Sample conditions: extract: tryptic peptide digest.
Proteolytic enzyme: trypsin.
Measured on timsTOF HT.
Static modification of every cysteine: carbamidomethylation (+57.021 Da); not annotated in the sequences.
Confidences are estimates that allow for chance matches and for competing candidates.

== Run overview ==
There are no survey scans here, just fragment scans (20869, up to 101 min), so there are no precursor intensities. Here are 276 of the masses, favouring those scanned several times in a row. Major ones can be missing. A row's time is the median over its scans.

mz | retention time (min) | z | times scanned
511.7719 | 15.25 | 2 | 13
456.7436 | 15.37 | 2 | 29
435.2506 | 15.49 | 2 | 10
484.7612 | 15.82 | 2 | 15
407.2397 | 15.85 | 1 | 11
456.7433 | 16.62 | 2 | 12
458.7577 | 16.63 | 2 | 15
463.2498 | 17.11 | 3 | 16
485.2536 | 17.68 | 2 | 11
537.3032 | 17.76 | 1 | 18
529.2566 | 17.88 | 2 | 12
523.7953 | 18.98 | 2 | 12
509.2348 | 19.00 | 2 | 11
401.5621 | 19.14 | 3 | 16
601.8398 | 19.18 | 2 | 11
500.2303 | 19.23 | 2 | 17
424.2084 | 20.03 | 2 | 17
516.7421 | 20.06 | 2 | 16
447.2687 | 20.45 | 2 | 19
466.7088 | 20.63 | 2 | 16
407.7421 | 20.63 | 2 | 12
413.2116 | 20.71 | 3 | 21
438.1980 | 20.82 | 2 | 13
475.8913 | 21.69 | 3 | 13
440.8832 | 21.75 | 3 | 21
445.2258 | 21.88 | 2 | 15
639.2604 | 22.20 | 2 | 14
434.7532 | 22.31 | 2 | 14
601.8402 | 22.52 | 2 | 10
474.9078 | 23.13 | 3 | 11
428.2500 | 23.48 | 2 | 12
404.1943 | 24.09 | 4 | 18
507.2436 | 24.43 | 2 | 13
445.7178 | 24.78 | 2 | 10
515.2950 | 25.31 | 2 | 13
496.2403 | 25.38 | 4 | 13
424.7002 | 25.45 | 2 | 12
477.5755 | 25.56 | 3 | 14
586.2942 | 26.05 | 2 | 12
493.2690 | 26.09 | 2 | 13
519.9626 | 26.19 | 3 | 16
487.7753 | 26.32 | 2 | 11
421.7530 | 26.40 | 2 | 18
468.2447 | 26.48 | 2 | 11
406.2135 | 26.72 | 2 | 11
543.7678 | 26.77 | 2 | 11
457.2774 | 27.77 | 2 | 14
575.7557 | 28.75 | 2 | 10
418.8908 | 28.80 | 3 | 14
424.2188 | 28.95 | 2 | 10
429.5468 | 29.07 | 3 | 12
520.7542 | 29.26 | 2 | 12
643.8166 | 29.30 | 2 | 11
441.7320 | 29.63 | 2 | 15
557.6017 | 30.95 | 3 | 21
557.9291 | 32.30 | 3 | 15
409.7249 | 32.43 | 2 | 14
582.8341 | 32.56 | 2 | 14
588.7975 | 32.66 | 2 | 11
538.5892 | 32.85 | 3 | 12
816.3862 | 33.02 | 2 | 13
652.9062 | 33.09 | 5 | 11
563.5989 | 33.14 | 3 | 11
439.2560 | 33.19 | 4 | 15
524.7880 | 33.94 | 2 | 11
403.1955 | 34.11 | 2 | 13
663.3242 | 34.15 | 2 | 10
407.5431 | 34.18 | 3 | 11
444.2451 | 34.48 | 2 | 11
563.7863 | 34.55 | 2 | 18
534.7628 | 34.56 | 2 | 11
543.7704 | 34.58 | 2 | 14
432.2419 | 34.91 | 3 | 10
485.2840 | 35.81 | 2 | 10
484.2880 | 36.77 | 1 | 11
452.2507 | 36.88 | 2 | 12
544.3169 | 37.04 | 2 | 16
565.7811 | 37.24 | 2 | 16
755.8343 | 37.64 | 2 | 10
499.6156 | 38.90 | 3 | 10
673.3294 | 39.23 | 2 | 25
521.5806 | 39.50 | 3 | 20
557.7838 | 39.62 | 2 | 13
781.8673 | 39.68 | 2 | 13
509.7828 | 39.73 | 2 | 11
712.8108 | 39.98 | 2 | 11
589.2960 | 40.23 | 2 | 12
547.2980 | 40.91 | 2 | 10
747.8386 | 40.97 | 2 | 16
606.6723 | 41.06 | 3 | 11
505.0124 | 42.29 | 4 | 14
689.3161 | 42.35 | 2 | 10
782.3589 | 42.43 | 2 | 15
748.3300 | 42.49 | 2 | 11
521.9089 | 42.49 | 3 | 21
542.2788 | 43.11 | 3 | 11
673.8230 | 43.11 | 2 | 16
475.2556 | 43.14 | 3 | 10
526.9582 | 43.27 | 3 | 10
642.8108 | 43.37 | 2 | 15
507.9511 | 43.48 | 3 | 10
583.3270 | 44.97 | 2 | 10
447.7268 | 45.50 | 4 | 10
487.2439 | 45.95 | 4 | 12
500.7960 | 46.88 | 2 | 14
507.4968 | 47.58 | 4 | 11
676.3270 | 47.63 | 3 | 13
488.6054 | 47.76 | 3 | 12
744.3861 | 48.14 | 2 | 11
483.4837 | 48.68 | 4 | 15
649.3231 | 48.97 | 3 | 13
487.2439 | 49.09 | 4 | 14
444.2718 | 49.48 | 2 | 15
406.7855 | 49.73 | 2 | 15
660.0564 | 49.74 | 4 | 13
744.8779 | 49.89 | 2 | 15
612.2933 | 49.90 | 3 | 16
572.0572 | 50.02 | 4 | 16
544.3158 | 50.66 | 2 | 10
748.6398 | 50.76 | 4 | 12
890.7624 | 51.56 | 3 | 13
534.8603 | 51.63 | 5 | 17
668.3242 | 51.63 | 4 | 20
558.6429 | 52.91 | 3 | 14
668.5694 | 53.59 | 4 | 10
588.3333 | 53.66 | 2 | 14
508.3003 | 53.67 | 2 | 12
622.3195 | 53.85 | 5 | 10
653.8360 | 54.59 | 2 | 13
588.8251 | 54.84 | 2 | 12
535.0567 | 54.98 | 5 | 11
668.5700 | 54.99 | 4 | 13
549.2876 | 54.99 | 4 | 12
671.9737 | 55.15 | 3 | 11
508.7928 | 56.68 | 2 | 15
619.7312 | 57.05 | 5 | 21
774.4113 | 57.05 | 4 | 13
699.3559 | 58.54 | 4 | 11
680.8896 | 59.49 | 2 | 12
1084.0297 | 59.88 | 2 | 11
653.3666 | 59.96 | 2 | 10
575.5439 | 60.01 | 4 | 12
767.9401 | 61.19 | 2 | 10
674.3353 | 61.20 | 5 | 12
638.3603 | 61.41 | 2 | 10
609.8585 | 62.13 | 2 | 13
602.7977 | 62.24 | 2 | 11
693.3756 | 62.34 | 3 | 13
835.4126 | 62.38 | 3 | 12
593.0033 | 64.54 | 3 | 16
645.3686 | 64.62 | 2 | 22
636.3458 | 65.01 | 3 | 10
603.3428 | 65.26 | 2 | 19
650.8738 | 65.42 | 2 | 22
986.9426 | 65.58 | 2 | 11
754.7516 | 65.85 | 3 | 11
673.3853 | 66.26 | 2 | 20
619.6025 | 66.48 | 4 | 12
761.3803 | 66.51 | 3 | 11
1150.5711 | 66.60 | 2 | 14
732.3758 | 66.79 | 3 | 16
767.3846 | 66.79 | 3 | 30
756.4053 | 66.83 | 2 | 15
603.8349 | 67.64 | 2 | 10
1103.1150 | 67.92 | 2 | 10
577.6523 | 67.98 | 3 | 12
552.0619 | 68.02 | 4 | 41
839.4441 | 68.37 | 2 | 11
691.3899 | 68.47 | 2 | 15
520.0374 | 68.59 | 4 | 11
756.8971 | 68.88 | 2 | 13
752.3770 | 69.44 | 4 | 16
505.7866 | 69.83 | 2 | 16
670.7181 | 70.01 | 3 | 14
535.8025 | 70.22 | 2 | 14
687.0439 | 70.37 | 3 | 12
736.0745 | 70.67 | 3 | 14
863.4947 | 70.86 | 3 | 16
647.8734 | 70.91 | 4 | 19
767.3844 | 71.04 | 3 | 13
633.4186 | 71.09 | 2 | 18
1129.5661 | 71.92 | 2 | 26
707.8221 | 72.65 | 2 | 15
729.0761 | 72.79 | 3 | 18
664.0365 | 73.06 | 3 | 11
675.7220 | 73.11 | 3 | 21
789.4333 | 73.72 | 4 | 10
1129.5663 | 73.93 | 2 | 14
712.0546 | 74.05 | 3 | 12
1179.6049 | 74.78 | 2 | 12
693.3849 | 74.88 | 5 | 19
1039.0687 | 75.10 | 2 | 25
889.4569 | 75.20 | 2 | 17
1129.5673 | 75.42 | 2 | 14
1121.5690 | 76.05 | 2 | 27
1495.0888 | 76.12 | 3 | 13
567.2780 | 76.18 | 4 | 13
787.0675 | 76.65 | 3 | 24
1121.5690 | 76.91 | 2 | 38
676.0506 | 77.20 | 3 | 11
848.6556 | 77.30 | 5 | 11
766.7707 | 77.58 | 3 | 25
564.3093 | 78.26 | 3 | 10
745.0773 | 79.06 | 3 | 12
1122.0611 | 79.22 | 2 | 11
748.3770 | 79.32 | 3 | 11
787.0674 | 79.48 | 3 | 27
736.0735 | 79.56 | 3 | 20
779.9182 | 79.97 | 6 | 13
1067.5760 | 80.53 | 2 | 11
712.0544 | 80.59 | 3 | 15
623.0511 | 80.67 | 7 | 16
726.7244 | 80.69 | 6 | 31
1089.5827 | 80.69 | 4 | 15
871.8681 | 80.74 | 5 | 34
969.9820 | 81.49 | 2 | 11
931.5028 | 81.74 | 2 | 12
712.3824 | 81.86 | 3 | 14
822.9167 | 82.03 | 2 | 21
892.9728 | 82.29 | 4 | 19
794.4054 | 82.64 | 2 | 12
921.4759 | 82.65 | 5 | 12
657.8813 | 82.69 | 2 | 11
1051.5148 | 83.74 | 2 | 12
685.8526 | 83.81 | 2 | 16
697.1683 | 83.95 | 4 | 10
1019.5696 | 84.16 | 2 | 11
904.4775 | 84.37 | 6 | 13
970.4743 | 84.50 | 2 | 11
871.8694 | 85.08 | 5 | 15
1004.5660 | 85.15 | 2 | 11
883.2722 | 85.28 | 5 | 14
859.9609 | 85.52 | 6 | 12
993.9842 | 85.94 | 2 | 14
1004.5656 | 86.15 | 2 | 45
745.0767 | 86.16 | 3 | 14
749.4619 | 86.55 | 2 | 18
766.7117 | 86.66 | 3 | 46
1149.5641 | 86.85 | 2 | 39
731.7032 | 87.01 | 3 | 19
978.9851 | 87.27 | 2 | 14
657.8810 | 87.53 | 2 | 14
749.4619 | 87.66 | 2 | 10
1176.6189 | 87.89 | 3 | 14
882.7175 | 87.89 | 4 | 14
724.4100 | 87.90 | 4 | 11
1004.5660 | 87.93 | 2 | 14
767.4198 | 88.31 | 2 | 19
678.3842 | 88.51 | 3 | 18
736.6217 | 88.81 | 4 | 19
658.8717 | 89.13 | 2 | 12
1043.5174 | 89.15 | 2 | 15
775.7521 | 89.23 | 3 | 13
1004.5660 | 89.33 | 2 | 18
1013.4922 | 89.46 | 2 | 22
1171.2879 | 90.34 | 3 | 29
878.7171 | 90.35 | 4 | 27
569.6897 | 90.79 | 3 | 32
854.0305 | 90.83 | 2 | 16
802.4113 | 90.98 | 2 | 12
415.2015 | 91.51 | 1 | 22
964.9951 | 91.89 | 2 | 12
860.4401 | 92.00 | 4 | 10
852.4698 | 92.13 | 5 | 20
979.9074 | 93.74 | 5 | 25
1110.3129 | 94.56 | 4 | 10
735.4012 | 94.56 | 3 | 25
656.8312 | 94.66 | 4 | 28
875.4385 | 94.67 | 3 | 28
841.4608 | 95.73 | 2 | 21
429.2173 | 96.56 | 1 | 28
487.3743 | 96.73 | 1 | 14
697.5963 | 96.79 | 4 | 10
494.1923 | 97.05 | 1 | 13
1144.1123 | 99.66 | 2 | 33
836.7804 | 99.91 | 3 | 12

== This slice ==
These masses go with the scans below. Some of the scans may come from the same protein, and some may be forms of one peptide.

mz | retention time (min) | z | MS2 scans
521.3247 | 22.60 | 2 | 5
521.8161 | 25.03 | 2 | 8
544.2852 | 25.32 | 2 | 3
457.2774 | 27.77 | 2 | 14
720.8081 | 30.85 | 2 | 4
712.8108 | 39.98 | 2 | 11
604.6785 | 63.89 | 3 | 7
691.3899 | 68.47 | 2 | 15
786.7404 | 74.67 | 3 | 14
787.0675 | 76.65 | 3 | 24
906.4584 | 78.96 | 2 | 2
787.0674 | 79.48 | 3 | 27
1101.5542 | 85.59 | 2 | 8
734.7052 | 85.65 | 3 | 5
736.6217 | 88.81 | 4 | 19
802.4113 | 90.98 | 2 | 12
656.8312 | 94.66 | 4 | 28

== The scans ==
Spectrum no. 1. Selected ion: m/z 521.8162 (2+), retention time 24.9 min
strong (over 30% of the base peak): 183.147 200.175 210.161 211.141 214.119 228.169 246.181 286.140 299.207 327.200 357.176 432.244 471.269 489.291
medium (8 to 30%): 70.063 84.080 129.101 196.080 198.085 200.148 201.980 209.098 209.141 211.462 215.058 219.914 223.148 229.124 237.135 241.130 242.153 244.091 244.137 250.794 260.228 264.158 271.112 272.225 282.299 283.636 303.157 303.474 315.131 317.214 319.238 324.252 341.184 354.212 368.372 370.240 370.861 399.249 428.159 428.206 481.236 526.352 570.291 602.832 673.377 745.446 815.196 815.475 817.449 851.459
Fragment matches:
y(2) +VK: 246.18
y(3) +A: 317.21
y(4) +N(deam): 432.24
y(7) +ALG: 673.38
y(9) +AA: 815.48
b(2) +KV: 228.17
b(3) +A: 299.21
b(4) +A: 370.24
y(1)-H2O: 129.10
b(2)-H2O: 210.16
b(2)-NH3: 211.14
a(2): 200.18
internal AAA: 214.12
internal GN(deam)A: 244.09
internal LGN(deam): 286.14
internal AAAL: 327.20
internal ALGN(deam): 357.18
immonium K-NH3: 84.08
Best candidate: KVAAALGN(deam)AVK
Chance of being right: 0.75

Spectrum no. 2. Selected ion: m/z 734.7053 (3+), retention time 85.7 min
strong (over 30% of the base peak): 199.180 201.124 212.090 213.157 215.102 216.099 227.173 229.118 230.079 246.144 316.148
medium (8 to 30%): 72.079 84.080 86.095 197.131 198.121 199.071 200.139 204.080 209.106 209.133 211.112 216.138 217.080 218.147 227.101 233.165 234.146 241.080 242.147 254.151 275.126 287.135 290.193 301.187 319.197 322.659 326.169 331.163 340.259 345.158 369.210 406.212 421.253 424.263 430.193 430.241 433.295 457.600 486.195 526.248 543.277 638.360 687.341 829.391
Fragment matches:
y(2) +NL: 246.14
b(2) +SL: 201.12
b(3) +D: 316.15
b(4) +N: 430.19
b(5) +I: 543.28
b(8) +SQA: 829.39
y(2)-NH3: 229.12
b(5)-NH3: 526.25
internal SQA: 287.14
immonium L/I: 86.10
Best candidate: SLDNISQALSELSNLHAYNL
Chance of being right: 0.85

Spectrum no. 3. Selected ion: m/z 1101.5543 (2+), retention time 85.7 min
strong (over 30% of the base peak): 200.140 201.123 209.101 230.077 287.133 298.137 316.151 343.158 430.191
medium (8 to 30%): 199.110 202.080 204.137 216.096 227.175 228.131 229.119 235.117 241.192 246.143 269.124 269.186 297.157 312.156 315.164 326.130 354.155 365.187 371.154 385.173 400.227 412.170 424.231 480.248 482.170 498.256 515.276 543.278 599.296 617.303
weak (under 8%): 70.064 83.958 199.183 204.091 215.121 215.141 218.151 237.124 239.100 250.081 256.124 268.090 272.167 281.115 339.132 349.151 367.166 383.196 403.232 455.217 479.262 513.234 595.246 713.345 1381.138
The same neutral mass as scan 2, in a different charge state and at about the same time. Recurring here: that scan's b(2), b(3), b(4), b(5) and y(2).
Fragment matches:
y(2) +NL: 246.14
y(4) +AY: 480.25
y(5) +H: 617.30
b(2) +SL: 201.12
b(3) +D: 316.15
b(4) +N: 430.19
b(5) +I: 543.28
y(2)-NH3: 229.12
b(3)-H2O: 298.14
internal SQA-H2O: 269.12
internal SQA: 287.13
internal NIS-H2O: 297.16
internal NIS: 315.16
internal LDN: 343.16
internal AYN: 349.15
Best candidate: SLDNISQALSELSNLHAYNL
Chance of being right: 0.85

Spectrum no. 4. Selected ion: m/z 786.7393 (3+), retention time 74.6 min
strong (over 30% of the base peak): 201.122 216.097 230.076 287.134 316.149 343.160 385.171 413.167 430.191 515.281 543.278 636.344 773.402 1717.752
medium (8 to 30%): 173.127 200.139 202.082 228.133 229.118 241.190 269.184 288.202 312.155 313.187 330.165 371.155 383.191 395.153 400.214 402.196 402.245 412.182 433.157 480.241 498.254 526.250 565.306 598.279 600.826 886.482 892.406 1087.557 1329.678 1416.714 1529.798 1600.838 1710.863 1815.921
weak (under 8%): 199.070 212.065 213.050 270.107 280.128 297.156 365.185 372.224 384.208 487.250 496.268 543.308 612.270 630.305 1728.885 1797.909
Against scan 2, this peptide measures about 156.10 Da heavier. The peaks in common include scan 2's b(2), b(3), b(4) and b(5). Shifted by that mass: that scan's y(2) to 402.25 (y(3) here).
Fragment matches:
y(2) +LR: 288.20
y(3) +N: 402.25
y(4) +Y: 565.31
y(5) +A: 636.34
y(6) +H: 773.40
y(7) +L: 886.48
y(9) +SN: 1087.56
y(10)++ +L: 600.83
y(11) +E: 1329.68
y(12) +S: 1416.71
y(13) +L: 1529.80
y(14) +A: 1600.84
y(15) +Q: 1728.89
y(16) +S: 1815.92
b(2) +SL: 201.12
b(3) +D: 316.15
b(4) +N: 430.19
b(5) +I: 543.28
b(6) +S: 630.31
y(15)-H2O: 1710.86
y(16)-H2O: 1797.91
b(4)-H2O: 412.18
b(4)-NH3: 413.17
b(5)-NH3: 526.25
a(2): 173.13
a(4): 402.20
a(5): 515.28
internal NI-CO: 200.14
internal SN: 202.08
internal SQ: 216.10
internal NI: 228.13
internal LD: 229.12
internal DN: 230.08
internal SQA: 287.13
internal LSE-H2O: 312.16
internal QAL: 313.19
internal LSE: 330.17
internal LDN: 343.16
internal ISQA: 400.21
Best candidate: SLDNISQALSELSNLHAYNLR
Chance of being right: 0.99

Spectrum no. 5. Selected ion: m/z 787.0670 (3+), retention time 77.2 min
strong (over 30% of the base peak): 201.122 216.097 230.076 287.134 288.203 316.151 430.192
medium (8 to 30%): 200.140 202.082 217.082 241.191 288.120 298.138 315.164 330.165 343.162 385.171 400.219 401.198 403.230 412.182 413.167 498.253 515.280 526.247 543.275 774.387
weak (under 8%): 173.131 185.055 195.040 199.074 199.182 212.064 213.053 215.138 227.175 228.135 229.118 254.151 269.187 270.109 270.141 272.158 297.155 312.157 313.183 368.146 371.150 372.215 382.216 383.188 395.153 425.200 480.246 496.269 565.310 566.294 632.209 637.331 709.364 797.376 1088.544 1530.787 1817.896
Relative to scan 4, this peptide measures about 0.98 Da heavier. Recurring here: that scan's b(2), b(3), b(4), b(5) and y(2). Shifted by that mass: scan 4's y(3) to 403.23, y(4) to 566.29, y(5) to 637.33, y(6) to 774.39, y(9) to 1088.54.
Fragment matches:
y(2) +LR: 288.20
y(3) +N(deam): 403.23
y(4) +Y: 566.29
y(5) +A: 637.33
y(6) +H: 774.39
y(9) +SNL: 1088.54
y(12)++ +SEL: 709.36
y(13) +L: 1530.79
b(2) +SL: 201.12
b(3) +D: 316.15
b(4) +N: 430.19
b(5) +I: 543.28
b(3)-H2O: 298.14
b(4)-H2O: 412.18
b(4)-NH3: 413.17
b(5)-NH3: 526.25
a(2): 173.13
a(5): 515.28
internal NI-CO: 200.14
internal SN: 202.08
internal SQ: 216.10
internal SE: 217.08
internal NI: 228.14
internal LD: 229.12
internal DN: 230.08
internal ALS-H2O: 254.15
internal ALS: 272.16
internal SQA: 287.13
internal NIS-H2O: 297.16
internal LSE-H2O: 312.16
internal NIS: 315.16
internal LSE: 330.17
internal LDN: 343.16
internal ISQA: 400.22
Best candidate: SLDNISQALSELSNLHAYN(deam)LR
Chance of being right: 0.99

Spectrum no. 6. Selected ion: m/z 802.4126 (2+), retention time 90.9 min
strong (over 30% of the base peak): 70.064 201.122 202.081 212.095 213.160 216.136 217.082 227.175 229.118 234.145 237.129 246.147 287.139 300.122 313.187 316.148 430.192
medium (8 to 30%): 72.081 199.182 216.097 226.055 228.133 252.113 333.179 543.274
Against scan 3, the neutral mass is about 598.28 Da lighter. Recurring here: scan 3's b(2), b(3), b(4), b(5) and y(2).
Fragment matches:
y(2) +NL: 246.15
y(3) +S: 333.18
b(2) +SL: 201.12
b(3) +D: 316.15
b(4) +N: 430.19
b(5) +I: 543.27
y(2)-H2O: 228.13
y(2)-NH3: 229.12
internal QAL: 313.19
Best candidate: SLDNISQALSELSNL
Chance of being right: 0.90

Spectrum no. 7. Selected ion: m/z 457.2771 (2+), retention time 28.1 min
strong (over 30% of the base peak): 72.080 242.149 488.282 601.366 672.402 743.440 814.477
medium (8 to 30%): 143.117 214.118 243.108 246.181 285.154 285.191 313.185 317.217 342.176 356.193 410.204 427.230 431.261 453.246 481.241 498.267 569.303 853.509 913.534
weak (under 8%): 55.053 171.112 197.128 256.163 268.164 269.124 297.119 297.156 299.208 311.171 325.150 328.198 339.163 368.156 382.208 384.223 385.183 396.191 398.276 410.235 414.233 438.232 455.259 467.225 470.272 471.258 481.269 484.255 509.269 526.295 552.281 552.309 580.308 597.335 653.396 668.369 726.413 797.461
Fragment matches:
y(2) +VK: 246.18
y(3) +A: 317.22
y(4) +N: 431.26
y(5) +G: 488.28
y(6) +L: 601.37
y(7) +A: 672.40
y(8) +A: 743.44
y(9) +A: 814.48
b(2) +VA: 171.11
b(3) +A: 242.15
b(4) +A: 313.19
b(7) +LGN: 597.34
b(8) +A: 668.37
y(3)-H2O: 299.21
y(4)-NH3: 414.23
y(5)-NH3: 471.26
y(8)-NH3: 726.41
b(7)-NH3: 580.31
a(2): 143.12
a(4): 285.19
internal AAA: 214.12
internal GNA: 243.11
internal LGN: 285.15
internal GNAV: 342.18
internal ALGN: 356.19
immonium V: 72.08
Best candidate: VAAALGNAVK
Chance of being right: 0.99

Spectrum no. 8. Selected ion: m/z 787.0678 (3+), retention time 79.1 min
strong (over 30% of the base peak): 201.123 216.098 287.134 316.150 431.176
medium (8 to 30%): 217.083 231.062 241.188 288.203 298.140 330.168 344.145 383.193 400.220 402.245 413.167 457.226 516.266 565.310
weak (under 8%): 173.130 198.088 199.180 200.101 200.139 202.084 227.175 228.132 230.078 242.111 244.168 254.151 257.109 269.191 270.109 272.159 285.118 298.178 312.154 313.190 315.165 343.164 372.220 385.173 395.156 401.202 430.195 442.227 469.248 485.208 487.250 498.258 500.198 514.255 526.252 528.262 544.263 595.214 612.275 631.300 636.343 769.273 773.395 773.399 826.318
Same precursor as scan 5, but 2 min later. A modification may sit on another residue here, which would move the fragments between the two sites. Recurring here: scan 5's b(2), b(3) and y(2).
Fragment matches:
y(2) +LR: 288.20
y(3) +N: 402.25
y(4) +Y: 565.31
y(5) +A: 636.34
y(6) +H: 773.40
b(2) +SL: 201.12
b(3) +D: 316.15
b(4) +N(deam): 431.18
b(5) +I: 544.26
b(6) +S: 631.30
b(3)-H2O: 298.14
b(4)-H2O: 413.17
b(5)-H2O: 526.25
a(2): 173.13
a(5): 516.27
internal SQ-H2O: 198.09
internal QA: 200.10
internal NL-CO: 200.14
internal SN: 202.08
internal SQ: 216.10
internal SE: 217.08
internal NL: 228.13
internal DN(deam): 231.06
internal ALS-H2O: 254.15
internal ALS: 272.16
internal SQA: 287.13
internal LSE-H2O: 312.15
internal LSN: 315.17
internal LSE: 330.17
internal LDN(deam): 344.15
internal ISQA: 400.22
internal ALSE: 401.20
internal LDN(deam)I: 457.23
Best candidate: SLDN(deam)ISQALSELSNLHAYNLR
Chance of being right: 0.98

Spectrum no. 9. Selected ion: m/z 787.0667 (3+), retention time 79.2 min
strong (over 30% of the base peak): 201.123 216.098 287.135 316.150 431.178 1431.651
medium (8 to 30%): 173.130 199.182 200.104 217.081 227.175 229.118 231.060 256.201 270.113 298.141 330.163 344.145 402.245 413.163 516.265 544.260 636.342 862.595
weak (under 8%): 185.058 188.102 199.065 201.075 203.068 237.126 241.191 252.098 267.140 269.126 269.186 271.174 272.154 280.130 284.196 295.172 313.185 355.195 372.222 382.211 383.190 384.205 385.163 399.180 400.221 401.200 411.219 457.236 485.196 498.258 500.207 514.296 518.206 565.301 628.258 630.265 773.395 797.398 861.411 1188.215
The same precursor as scan 8 and at about the same time. Recurring here: that scan's b(2), b(3), b(4), b(5), y(3), y(4), y(5) and y(6).
Fragment matches:
y(3) +NLR: 402.25
y(4) +Y: 565.30
y(5) +A: 636.34
y(6) +H: 773.40
b(2) +SL: 201.12
b(3) +D: 316.15
b(4) +N(deam): 431.18
b(5) +I: 544.26
y(2)-NH3: 271.17
b(3)-H2O: 298.14
b(4)-H2O: 413.16
a(2): 173.13
a(5): 516.27
internal SQA: 287.14
internal QAL: 313.19
internal LSE: 330.16
internal LDN(deam): 344.15
internal ISQA: 400.22
internal ALSE: 401.20
Best candidate: SLDN(deam)ISQALSELSNLHAYNLR
Chance of being right: 0.90

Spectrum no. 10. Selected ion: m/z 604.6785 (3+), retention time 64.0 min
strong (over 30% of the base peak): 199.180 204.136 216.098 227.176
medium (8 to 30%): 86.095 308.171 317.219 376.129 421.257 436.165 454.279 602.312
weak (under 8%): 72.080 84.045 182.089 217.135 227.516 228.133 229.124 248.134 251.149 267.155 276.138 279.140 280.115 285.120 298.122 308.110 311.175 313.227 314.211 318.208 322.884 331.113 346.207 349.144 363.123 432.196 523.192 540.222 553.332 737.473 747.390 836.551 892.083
Fragment matches:
y(2) +GK: 204.14
y(3) +L: 317.22
y(4) +H: 454.28
y(7) +LAV: 737.47
y(8) +V: 836.55
b(2) +LL: 227.18
b(3) +S: 314.21
b(5) +QC: 602.31
a(2): 199.18
internal SQ: 216.10
internal FQ: 276.14
internal CF-CO: 280.12
internal CF: 308.11
internal SQC: 376.13
internal LAVH: 421.26
internal QCF: 436.17
immonium V: 72.08
immonium Q-NH3: 84.05
immonium L/I: 86.10
Best candidate: LLSQCFQVVLAVHLGK
Chance of being right: 0.90

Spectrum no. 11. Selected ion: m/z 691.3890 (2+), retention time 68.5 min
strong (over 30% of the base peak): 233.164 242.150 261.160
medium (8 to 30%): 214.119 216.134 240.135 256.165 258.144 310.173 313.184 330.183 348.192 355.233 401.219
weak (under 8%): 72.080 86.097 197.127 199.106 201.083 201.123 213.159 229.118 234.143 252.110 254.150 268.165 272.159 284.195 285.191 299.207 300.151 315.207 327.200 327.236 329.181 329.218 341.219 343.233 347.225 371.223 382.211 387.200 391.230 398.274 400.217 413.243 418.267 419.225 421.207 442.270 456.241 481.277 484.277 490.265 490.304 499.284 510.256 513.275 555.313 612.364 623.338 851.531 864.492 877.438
Fragment matches:
y(2) +KY: 310.17
y(4) +AE: 510.26
y(5) +L: 623.34
y(8) +AAV: 864.49
b(2) +FL: 261.16
b(3) +S: 348.19
b(4) +A: 419.23
y(3)-H2O: 421.21
b(3)-H2O: 330.18
b(4)-H2O: 401.22
a(2): 233.16
internal LS: 201.12
internal VL: 213.16
internal EK-H2O: 240.14
internal AVA: 242.15
internal LSA-H2O: 254.15
internal EK: 258.14
internal LSA: 272.16
internal AVL: 284.20
internal AEK: 329.18
internal VAAV: 341.22
internal AAVL: 355.23
internal VLAE: 413.24
immonium V: 72.08
immonium L/I: 86.10
Best candidate: FLSAVAAVLAEKY
Chance of being right: 0.99

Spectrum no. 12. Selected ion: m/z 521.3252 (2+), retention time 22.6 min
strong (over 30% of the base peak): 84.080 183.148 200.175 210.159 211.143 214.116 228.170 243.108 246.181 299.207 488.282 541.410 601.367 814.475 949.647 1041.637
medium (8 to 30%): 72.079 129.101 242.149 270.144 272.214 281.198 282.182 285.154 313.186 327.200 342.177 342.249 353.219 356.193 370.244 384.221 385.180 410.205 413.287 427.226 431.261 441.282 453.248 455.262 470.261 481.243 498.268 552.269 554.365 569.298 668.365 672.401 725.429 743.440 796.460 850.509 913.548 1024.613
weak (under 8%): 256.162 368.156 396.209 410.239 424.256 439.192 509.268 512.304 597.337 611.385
Compared with scan 7, this peptide measures about 128.10 Da heavier. Shared peaks include scan 7's y(2), y(4), y(5), y(6), y(7), y(8) and y(9). Moved by the same mass: scan 7's b(2) to 299.21 (b(3) here), b(3) to 370.24 (b(4) here), b(4) to 441.28 (b(5) here), b(7) to 725.43 (b(8) here), b(8) to 796.46 (b(9) here).
Fragment matches:
y(2) +VK: 246.18
y(4) +NA: 431.26
y(5) +G: 488.28
y(6) +L: 601.37
y(7) +A: 672.40
y(8) +A: 743.44
y(9) +A: 814.48
y(10) +V: 913.55
b(2) +KV: 228.17
b(3) +A: 299.21
b(4) +A: 370.24
b(5) +A: 441.28
b(6) +L: 554.37
b(7) +G: 611.39
b(8) +N: 725.43
b(9) +A: 796.46
y(1)-H2O: 129.10
b(2)-H2O: 210.16
b(2)-NH3: 211.14
b(3)-H2O: 281.20
b(3)-NH3: 282.18
b(4)-NH3: 353.22
b(5)-NH3: 424.26
a(2): 200.18
a(4): 342.25
a(5): 413.29
p: 1041.64
internal AAA: 214.12
internal VAA: 242.15
internal GNA: 243.11
internal LGN: 285.15
internal VAAA: 313.19
internal AAAL: 327.20
internal GNAV: 342.18
internal ALGN: 356.19
immonium V: 72.08
immonium K-NH3: 84.08
Best candidate: KVAAALGNAVK
Chance of being right: 0.99

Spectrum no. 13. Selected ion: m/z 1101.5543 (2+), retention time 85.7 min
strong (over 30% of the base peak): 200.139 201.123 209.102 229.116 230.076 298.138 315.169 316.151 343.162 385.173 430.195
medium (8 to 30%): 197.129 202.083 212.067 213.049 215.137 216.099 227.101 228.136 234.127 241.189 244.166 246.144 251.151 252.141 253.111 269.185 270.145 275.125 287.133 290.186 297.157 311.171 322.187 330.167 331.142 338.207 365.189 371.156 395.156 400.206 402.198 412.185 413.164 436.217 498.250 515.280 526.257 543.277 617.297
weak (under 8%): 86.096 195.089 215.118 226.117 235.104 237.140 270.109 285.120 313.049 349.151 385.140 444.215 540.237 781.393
Same precursor as scan 3 and at about the same time. Shared peaks include that scan's b(2), b(3), b(4), b(5), y(2) and y(5).
Fragment matches:
y(2) +NL: 246.14
y(5) +HAY: 617.30
b(2) +SL: 201.12
b(3) +D: 316.15
b(4) +N: 430.20
b(5) +I: 543.28
y(2)-H2O: 228.14
y(2)-NH3: 229.12
b(3)-H2O: 298.14
b(4)-H2O: 412.19
b(4)-NH3: 413.16
b(5)-NH3: 526.26
a(4): 402.20
a(5): 515.28
internal SQA: 287.13
internal NIS-H2O: 297.16
internal NIS: 315.17
internal LHA: 322.19
internal LSE: 330.17
internal LDN: 343.16
internal AYN: 349.15
immonium L/I: 86.10
Best candidate: SLDNISQALSELSNLHAYNL
Chance of being right: 0.60

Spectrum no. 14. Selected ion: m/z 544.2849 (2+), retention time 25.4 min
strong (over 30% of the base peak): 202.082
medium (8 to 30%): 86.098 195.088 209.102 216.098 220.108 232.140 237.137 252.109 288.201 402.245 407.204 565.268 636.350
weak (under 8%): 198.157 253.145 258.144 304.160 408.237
Compared with scan 4, the neutral mass is about 1270.64 Da lighter. Recurring here: that scan's y(2), y(3) and y(5).
Fragment matches:
y(2) +LR: 288.20
y(3) +N: 402.25
y(5) +AY: 636.35
b(2) +SN: 202.08
internal HA: 209.10
immonium L/I: 86.10
Best candidate: SNLHAYNLR
Chance of being right: 0.98

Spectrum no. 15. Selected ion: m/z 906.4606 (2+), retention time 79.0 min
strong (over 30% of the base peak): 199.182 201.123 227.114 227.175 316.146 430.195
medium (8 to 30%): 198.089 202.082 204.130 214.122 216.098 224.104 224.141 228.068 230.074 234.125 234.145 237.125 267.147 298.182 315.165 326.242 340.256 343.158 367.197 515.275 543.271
Relative to scan 6, this peptide measures about 208.10 Da heavier. Recurring here: scan 6's b(2), b(3), b(4) and b(5).
Fragment matches:
y(2) +HA: 227.11
b(2) +SL: 201.12
b(3) +D: 316.15
b(4) +N: 430.20
b(5) +I: 543.27
internal NIS: 315.17
internal LDN: 343.16
Best candidate: SLDNISQALSELSNLHA
Chance of being right: 0.60

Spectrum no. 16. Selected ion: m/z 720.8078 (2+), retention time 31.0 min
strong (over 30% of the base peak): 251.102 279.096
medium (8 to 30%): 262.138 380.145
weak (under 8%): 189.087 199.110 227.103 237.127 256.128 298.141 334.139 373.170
Fragment matches:
y(2) +DK: 262.14
b(2) +DY: 279.10
b(3) +T: 380.15
a(2): 251.10
internal TP: 199.11
internal PE: 227.10
internal AFD: 334.14
Best candidate: DYTPEM(ox)HAAFDK
Chance of being right: 0.90

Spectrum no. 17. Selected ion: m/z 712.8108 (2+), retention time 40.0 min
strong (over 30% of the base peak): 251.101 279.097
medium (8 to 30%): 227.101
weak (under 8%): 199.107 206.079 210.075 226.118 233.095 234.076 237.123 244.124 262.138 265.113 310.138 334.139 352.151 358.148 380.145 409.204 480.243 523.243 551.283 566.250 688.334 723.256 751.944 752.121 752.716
Against scan 16, this peptide measures about 15.99 Da lighter. Shared peaks include scan 16's b(2), b(3) and y(2).
Fragment matches:
y(2) +DK: 262.14
y(3) +F: 409.20
y(4) +A: 480.24
y(5) +A: 551.28
y(6) +H: 688.33
y(9)++ +PEM: 523.24
b(2) +DY: 279.10
b(3) +T: 380.15
a(2): 251.10
a(3): 352.15
internal TP: 199.11
internal PE: 227.10
internal AFD: 334.14
Best candidate: DYTPEMHAAFDK
Chance of being right: 0.99

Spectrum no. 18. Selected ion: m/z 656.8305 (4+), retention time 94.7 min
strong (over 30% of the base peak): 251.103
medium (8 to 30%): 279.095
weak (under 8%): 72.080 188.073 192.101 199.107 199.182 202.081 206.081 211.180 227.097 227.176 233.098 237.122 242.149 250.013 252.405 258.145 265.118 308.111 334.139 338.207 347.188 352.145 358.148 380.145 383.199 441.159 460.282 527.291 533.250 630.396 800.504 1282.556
Fragment matches:
y(3) +AEK: 347.19
y(4) +L: 460.28
b(2) +DY: 279.10
b(3) +T: 380.15
y(2)-H2O: 258.15
a(2): 251.10
a(3): 352.15
internal TP: 199.11
internal YT-CO: 237.12
internal AVA: 242.15
internal YT: 265.12
internal AFD: 334.14
immonium V: 72.08
Best candidate: DYTPEMHAAFDKFLSAVAAVLAEK
Chance of being right: 0.60

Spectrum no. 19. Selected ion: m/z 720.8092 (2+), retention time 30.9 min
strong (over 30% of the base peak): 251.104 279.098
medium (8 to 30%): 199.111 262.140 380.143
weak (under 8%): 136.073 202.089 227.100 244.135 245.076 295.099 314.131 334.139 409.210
Same precursor as scan 16 and at about the same time. Shared peaks include that scan's b(2), b(3) and y(2).
Fragment matches:
y(2) +DK: 262.14
y(3) +F: 409.21
b(2) +DY: 279.10
b(3) +T: 380.14
a(2): 251.10
internal AFD: 334.14
immonium Y: 136.07
Best candidate: DYTPEM(ox)HAAFDK
Chance of being right: 0.90

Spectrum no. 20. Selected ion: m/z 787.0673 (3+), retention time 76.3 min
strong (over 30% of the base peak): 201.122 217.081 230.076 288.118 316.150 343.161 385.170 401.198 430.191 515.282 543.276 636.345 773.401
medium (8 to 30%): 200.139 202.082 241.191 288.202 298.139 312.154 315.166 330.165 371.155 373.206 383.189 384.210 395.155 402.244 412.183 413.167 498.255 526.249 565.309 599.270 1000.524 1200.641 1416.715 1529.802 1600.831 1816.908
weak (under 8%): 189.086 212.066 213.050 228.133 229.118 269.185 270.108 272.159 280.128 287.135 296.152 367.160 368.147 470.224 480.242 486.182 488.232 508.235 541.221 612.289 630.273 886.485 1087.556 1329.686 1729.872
The same precursor as scan 5. A modification may sit on another residue here, which would move the fragments between the two sites. The peaks in common include that scan's b(2), b(3), b(4), b(5) and y(2).
Fragment matches:
y(2) +LR: 288.20
y(3) +N: 402.24
y(4) +Y: 565.31
y(5) +A: 636.35
y(6) +H: 773.40
y(7) +L: 886.49
y(8) +N: 1000.52
y(9) +S: 1087.56
y(10) +L: 1200.64
y(11) +E: 1329.69
y(12) +S: 1416.72
y(13) +L: 1529.80
y(14) +A: 1600.83
y(15) +Q(deam): 1729.87
y(16) +S: 1816.91
b(2) +SL: 201.12
b(3) +D: 316.15
b(4) +N: 430.19
b(5) +I: 543.28
b(3)-H2O: 298.14
b(4)-H2O: 412.18
b(4)-NH3: 413.17
b(5)-NH3: 526.25
a(5): 515.28
internal SQ(deam)-CO: 189.09
internal NI-CO: 200.14
internal SN: 202.08
internal SQ(deam): 217.08
internal NI: 228.13
internal LD: 229.12
internal DN: 230.08
internal SQ(deam)A-H2O: 270.11
internal ALS: 272.16
internal SQ(deam)A: 288.12
internal ISQ(deam)-H2O: 312.15
internal NIS: 315.17
internal ISQ(deam): 330.17
internal LDN: 343.16
internal ISQ(deam)A: 401.20
Best candidate: SLDNISQ(deam)ALSELSNLHAYNLR
Chance of being right: 0.95

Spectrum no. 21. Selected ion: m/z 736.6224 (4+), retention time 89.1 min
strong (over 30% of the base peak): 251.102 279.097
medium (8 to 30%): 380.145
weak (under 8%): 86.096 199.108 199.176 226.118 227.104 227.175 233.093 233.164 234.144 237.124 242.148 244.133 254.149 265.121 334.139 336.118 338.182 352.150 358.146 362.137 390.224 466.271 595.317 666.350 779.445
Fragment matches:
y(2) +YR: 338.18
y(3) +K: 466.27
y(4) +E: 595.32
y(4)+++: 199.11
y(5) +A: 666.35
y(6) +L: 779.45
y(6)++: 390.22
b(2) +DY: 279.10
b(3) +T: 380.15
b(3)-H2O: 362.14
a(2): 251.10
a(3): 352.15
internal PE: 227.10
internal AVA: 242.15
internal AFD: 334.14
immonium L/I: 86.10
Best candidate: DYTPEMHAAFDKFLSAVAAVLAEKYR
Chance of being right: 0.90

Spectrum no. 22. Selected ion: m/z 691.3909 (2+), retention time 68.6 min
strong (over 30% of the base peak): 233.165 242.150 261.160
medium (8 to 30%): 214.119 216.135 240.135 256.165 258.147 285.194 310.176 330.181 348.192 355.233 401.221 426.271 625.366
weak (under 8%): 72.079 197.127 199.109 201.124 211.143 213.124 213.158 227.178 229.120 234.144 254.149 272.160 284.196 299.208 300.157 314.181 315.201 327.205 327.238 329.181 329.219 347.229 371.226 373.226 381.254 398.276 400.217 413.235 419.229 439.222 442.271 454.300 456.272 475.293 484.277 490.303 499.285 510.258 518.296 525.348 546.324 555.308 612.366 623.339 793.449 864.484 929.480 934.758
The same precursor as scan 11 and at about the same time. The peaks in common include scan 11's b(2), b(3), b(4), y(2), y(4), y(5) and y(8).
Fragment matches:
y(2) +KY: 310.18
y(3) +E: 439.22
y(4) +A: 510.26
y(5) +L: 623.34
y(7) +AV: 793.45
y(8) +A: 864.48
b(2) +FL: 261.16
b(3) +S: 348.19
b(4) +A: 419.23
b(5) +V: 518.30
b(3)-H2O: 330.18
b(4)-H2O: 401.22
a(2): 233.17
a(5): 490.30
internal LS: 201.12
internal VL: 213.16
internal EK-H2O: 240.14
internal AVA: 242.15
internal LSA-H2O: 254.15
internal EK: 258.15
internal LSA: 272.16
internal AVL: 284.20
internal AEK: 329.18
internal AAVL: 355.23
internal LSAV: 371.23
immonium V: 72.08
Best candidate: FLSAVAAVLAEKY
Chance of being right: 0.99

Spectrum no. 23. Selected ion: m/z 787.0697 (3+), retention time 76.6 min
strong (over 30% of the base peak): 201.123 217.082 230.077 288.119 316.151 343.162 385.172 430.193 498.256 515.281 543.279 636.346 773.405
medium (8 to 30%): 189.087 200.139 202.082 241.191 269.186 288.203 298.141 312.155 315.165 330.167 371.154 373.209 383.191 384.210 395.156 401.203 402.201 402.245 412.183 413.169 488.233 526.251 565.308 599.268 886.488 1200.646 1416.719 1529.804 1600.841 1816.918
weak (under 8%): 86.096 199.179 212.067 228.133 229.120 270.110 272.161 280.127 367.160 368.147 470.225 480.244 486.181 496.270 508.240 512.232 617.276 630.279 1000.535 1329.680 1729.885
Same precursor as scan 8, but 2 min earlier. A modification may sit on another residue here, which would move the fragments between the two sites. The peaks in common include that scan's b(2), b(3), y(2), y(3), y(4), y(5) and y(6).
Fragment matches:
y(2) +LR: 288.20
y(3) +N: 402.25
y(4) +Y: 565.31
y(5) +A: 636.35
y(6) +H: 773.41
y(7) +L: 886.49
y(8) +N: 1000.54
y(10) +LS: 1200.65
y(11) +E: 1329.68
y(12) +S: 1416.72
y(13) +L: 1529.80
y(14) +A: 1600.84
y(15) +Q(deam): 1729.89
y(16) +S: 1816.92
b(2) +SL: 201.12
b(3) +D: 316.15
b(4) +N: 430.19
b(5) +I: 543.28
b(3)-H2O: 298.14
b(4)-H2O: 412.18
b(4)-NH3: 413.17
b(5)-NH3: 526.25
a(4): 402.20
a(5): 515.28
internal SQ(deam)-CO: 189.09
internal NI-CO: 200.14
internal SN: 202.08
internal SQ(deam): 217.08
internal NI: 228.13
internal LD: 229.12
internal DN: 230.08
internal SQ(deam)A-H2O: 270.11
internal ALS: 272.16
internal SQ(deam)A: 288.12
internal ISQ(deam)-H2O: 312.16
internal NIS: 315.17
internal ISQ(deam): 330.17
internal LDN: 343.16
internal ISQ(deam)A: 401.20
immonium L/I: 86.10
Best candidate: SLDNISQ(deam)ALSELSNLHAYNLR
Chance of being right: 0.75
Not ruled out: SLDNISQALSELSNLHAYNLR isolated at M+1 - 0.20
The extra dalton could be deamidation or an isotope peak.

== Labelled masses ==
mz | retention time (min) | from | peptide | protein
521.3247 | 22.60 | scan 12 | KVAAALGNAVK | HBA1 (or a close relative)
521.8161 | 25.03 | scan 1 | KVAAALGN(deam)AVK (uncertain) | HBA1 (or a close relative), if the peptide is right
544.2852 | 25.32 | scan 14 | SNLHAYNLR | HBA1 (or a close relative)
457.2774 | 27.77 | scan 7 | VAAALGNAVK | HBA1 (or a close relative)
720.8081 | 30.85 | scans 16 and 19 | DYTPEM(ox)HAAFDK | HBA1 (or a close relative)
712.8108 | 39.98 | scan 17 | DYTPEMHAAFDK | HBA1 (or a close relative)
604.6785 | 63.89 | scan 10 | LLSQCFQVVLAVHLGK | HBA1 (or a close relative)
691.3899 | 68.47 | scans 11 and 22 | FLSAVAAVLAEKY | HBA1 (or a close relative)
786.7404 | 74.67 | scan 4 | SLDNISQALSELSNLHAYNLR | HBA1 (or a close relative)
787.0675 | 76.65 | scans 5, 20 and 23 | SLDNISQALSELSNLHAYN(deam)LR | HBA1 (or a close relative)
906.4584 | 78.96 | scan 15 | SLDNISQALSELSNLHA (uncertain) | HBA1 (or a close relative), if the peptide is right
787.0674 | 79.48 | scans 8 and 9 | SLDN(deam)ISQALSELSNLHAYNLR | HBA1 (or a close relative)
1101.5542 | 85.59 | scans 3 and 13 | SLDNISQALSELSNLHAYNL | HBA1 (or a close relative)
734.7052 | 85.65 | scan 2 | SLDNISQALSELSNLHAYNL | HBA1 (or a close relative)
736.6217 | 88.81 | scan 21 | DYTPEMHAAFDKFLSAVAAVLAEKYR | HBA1 (or a close relative)
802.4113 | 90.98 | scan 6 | SLDNISQALSELSNL | HBA1 (or a close relative)
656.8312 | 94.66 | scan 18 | DYTPEMHAAFDKFLSAVAAVLAEK (uncertain) | HBA1 (or a close relative), if the peptide is right

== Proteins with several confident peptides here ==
- Scans 2, 3, 4, 5, 6, 7, 8, 9, 10, 11, 12, 14, 16, 17, 19, 20, 21, 22 and 23: 10 peptides of Hemoglobin alpha D subunit (HBA1, A0A1V0ENH0). These scans cover residues 61-92 and 100-141 of its 141 residues. Scans 1, 13, 15 and 18 may belong here too.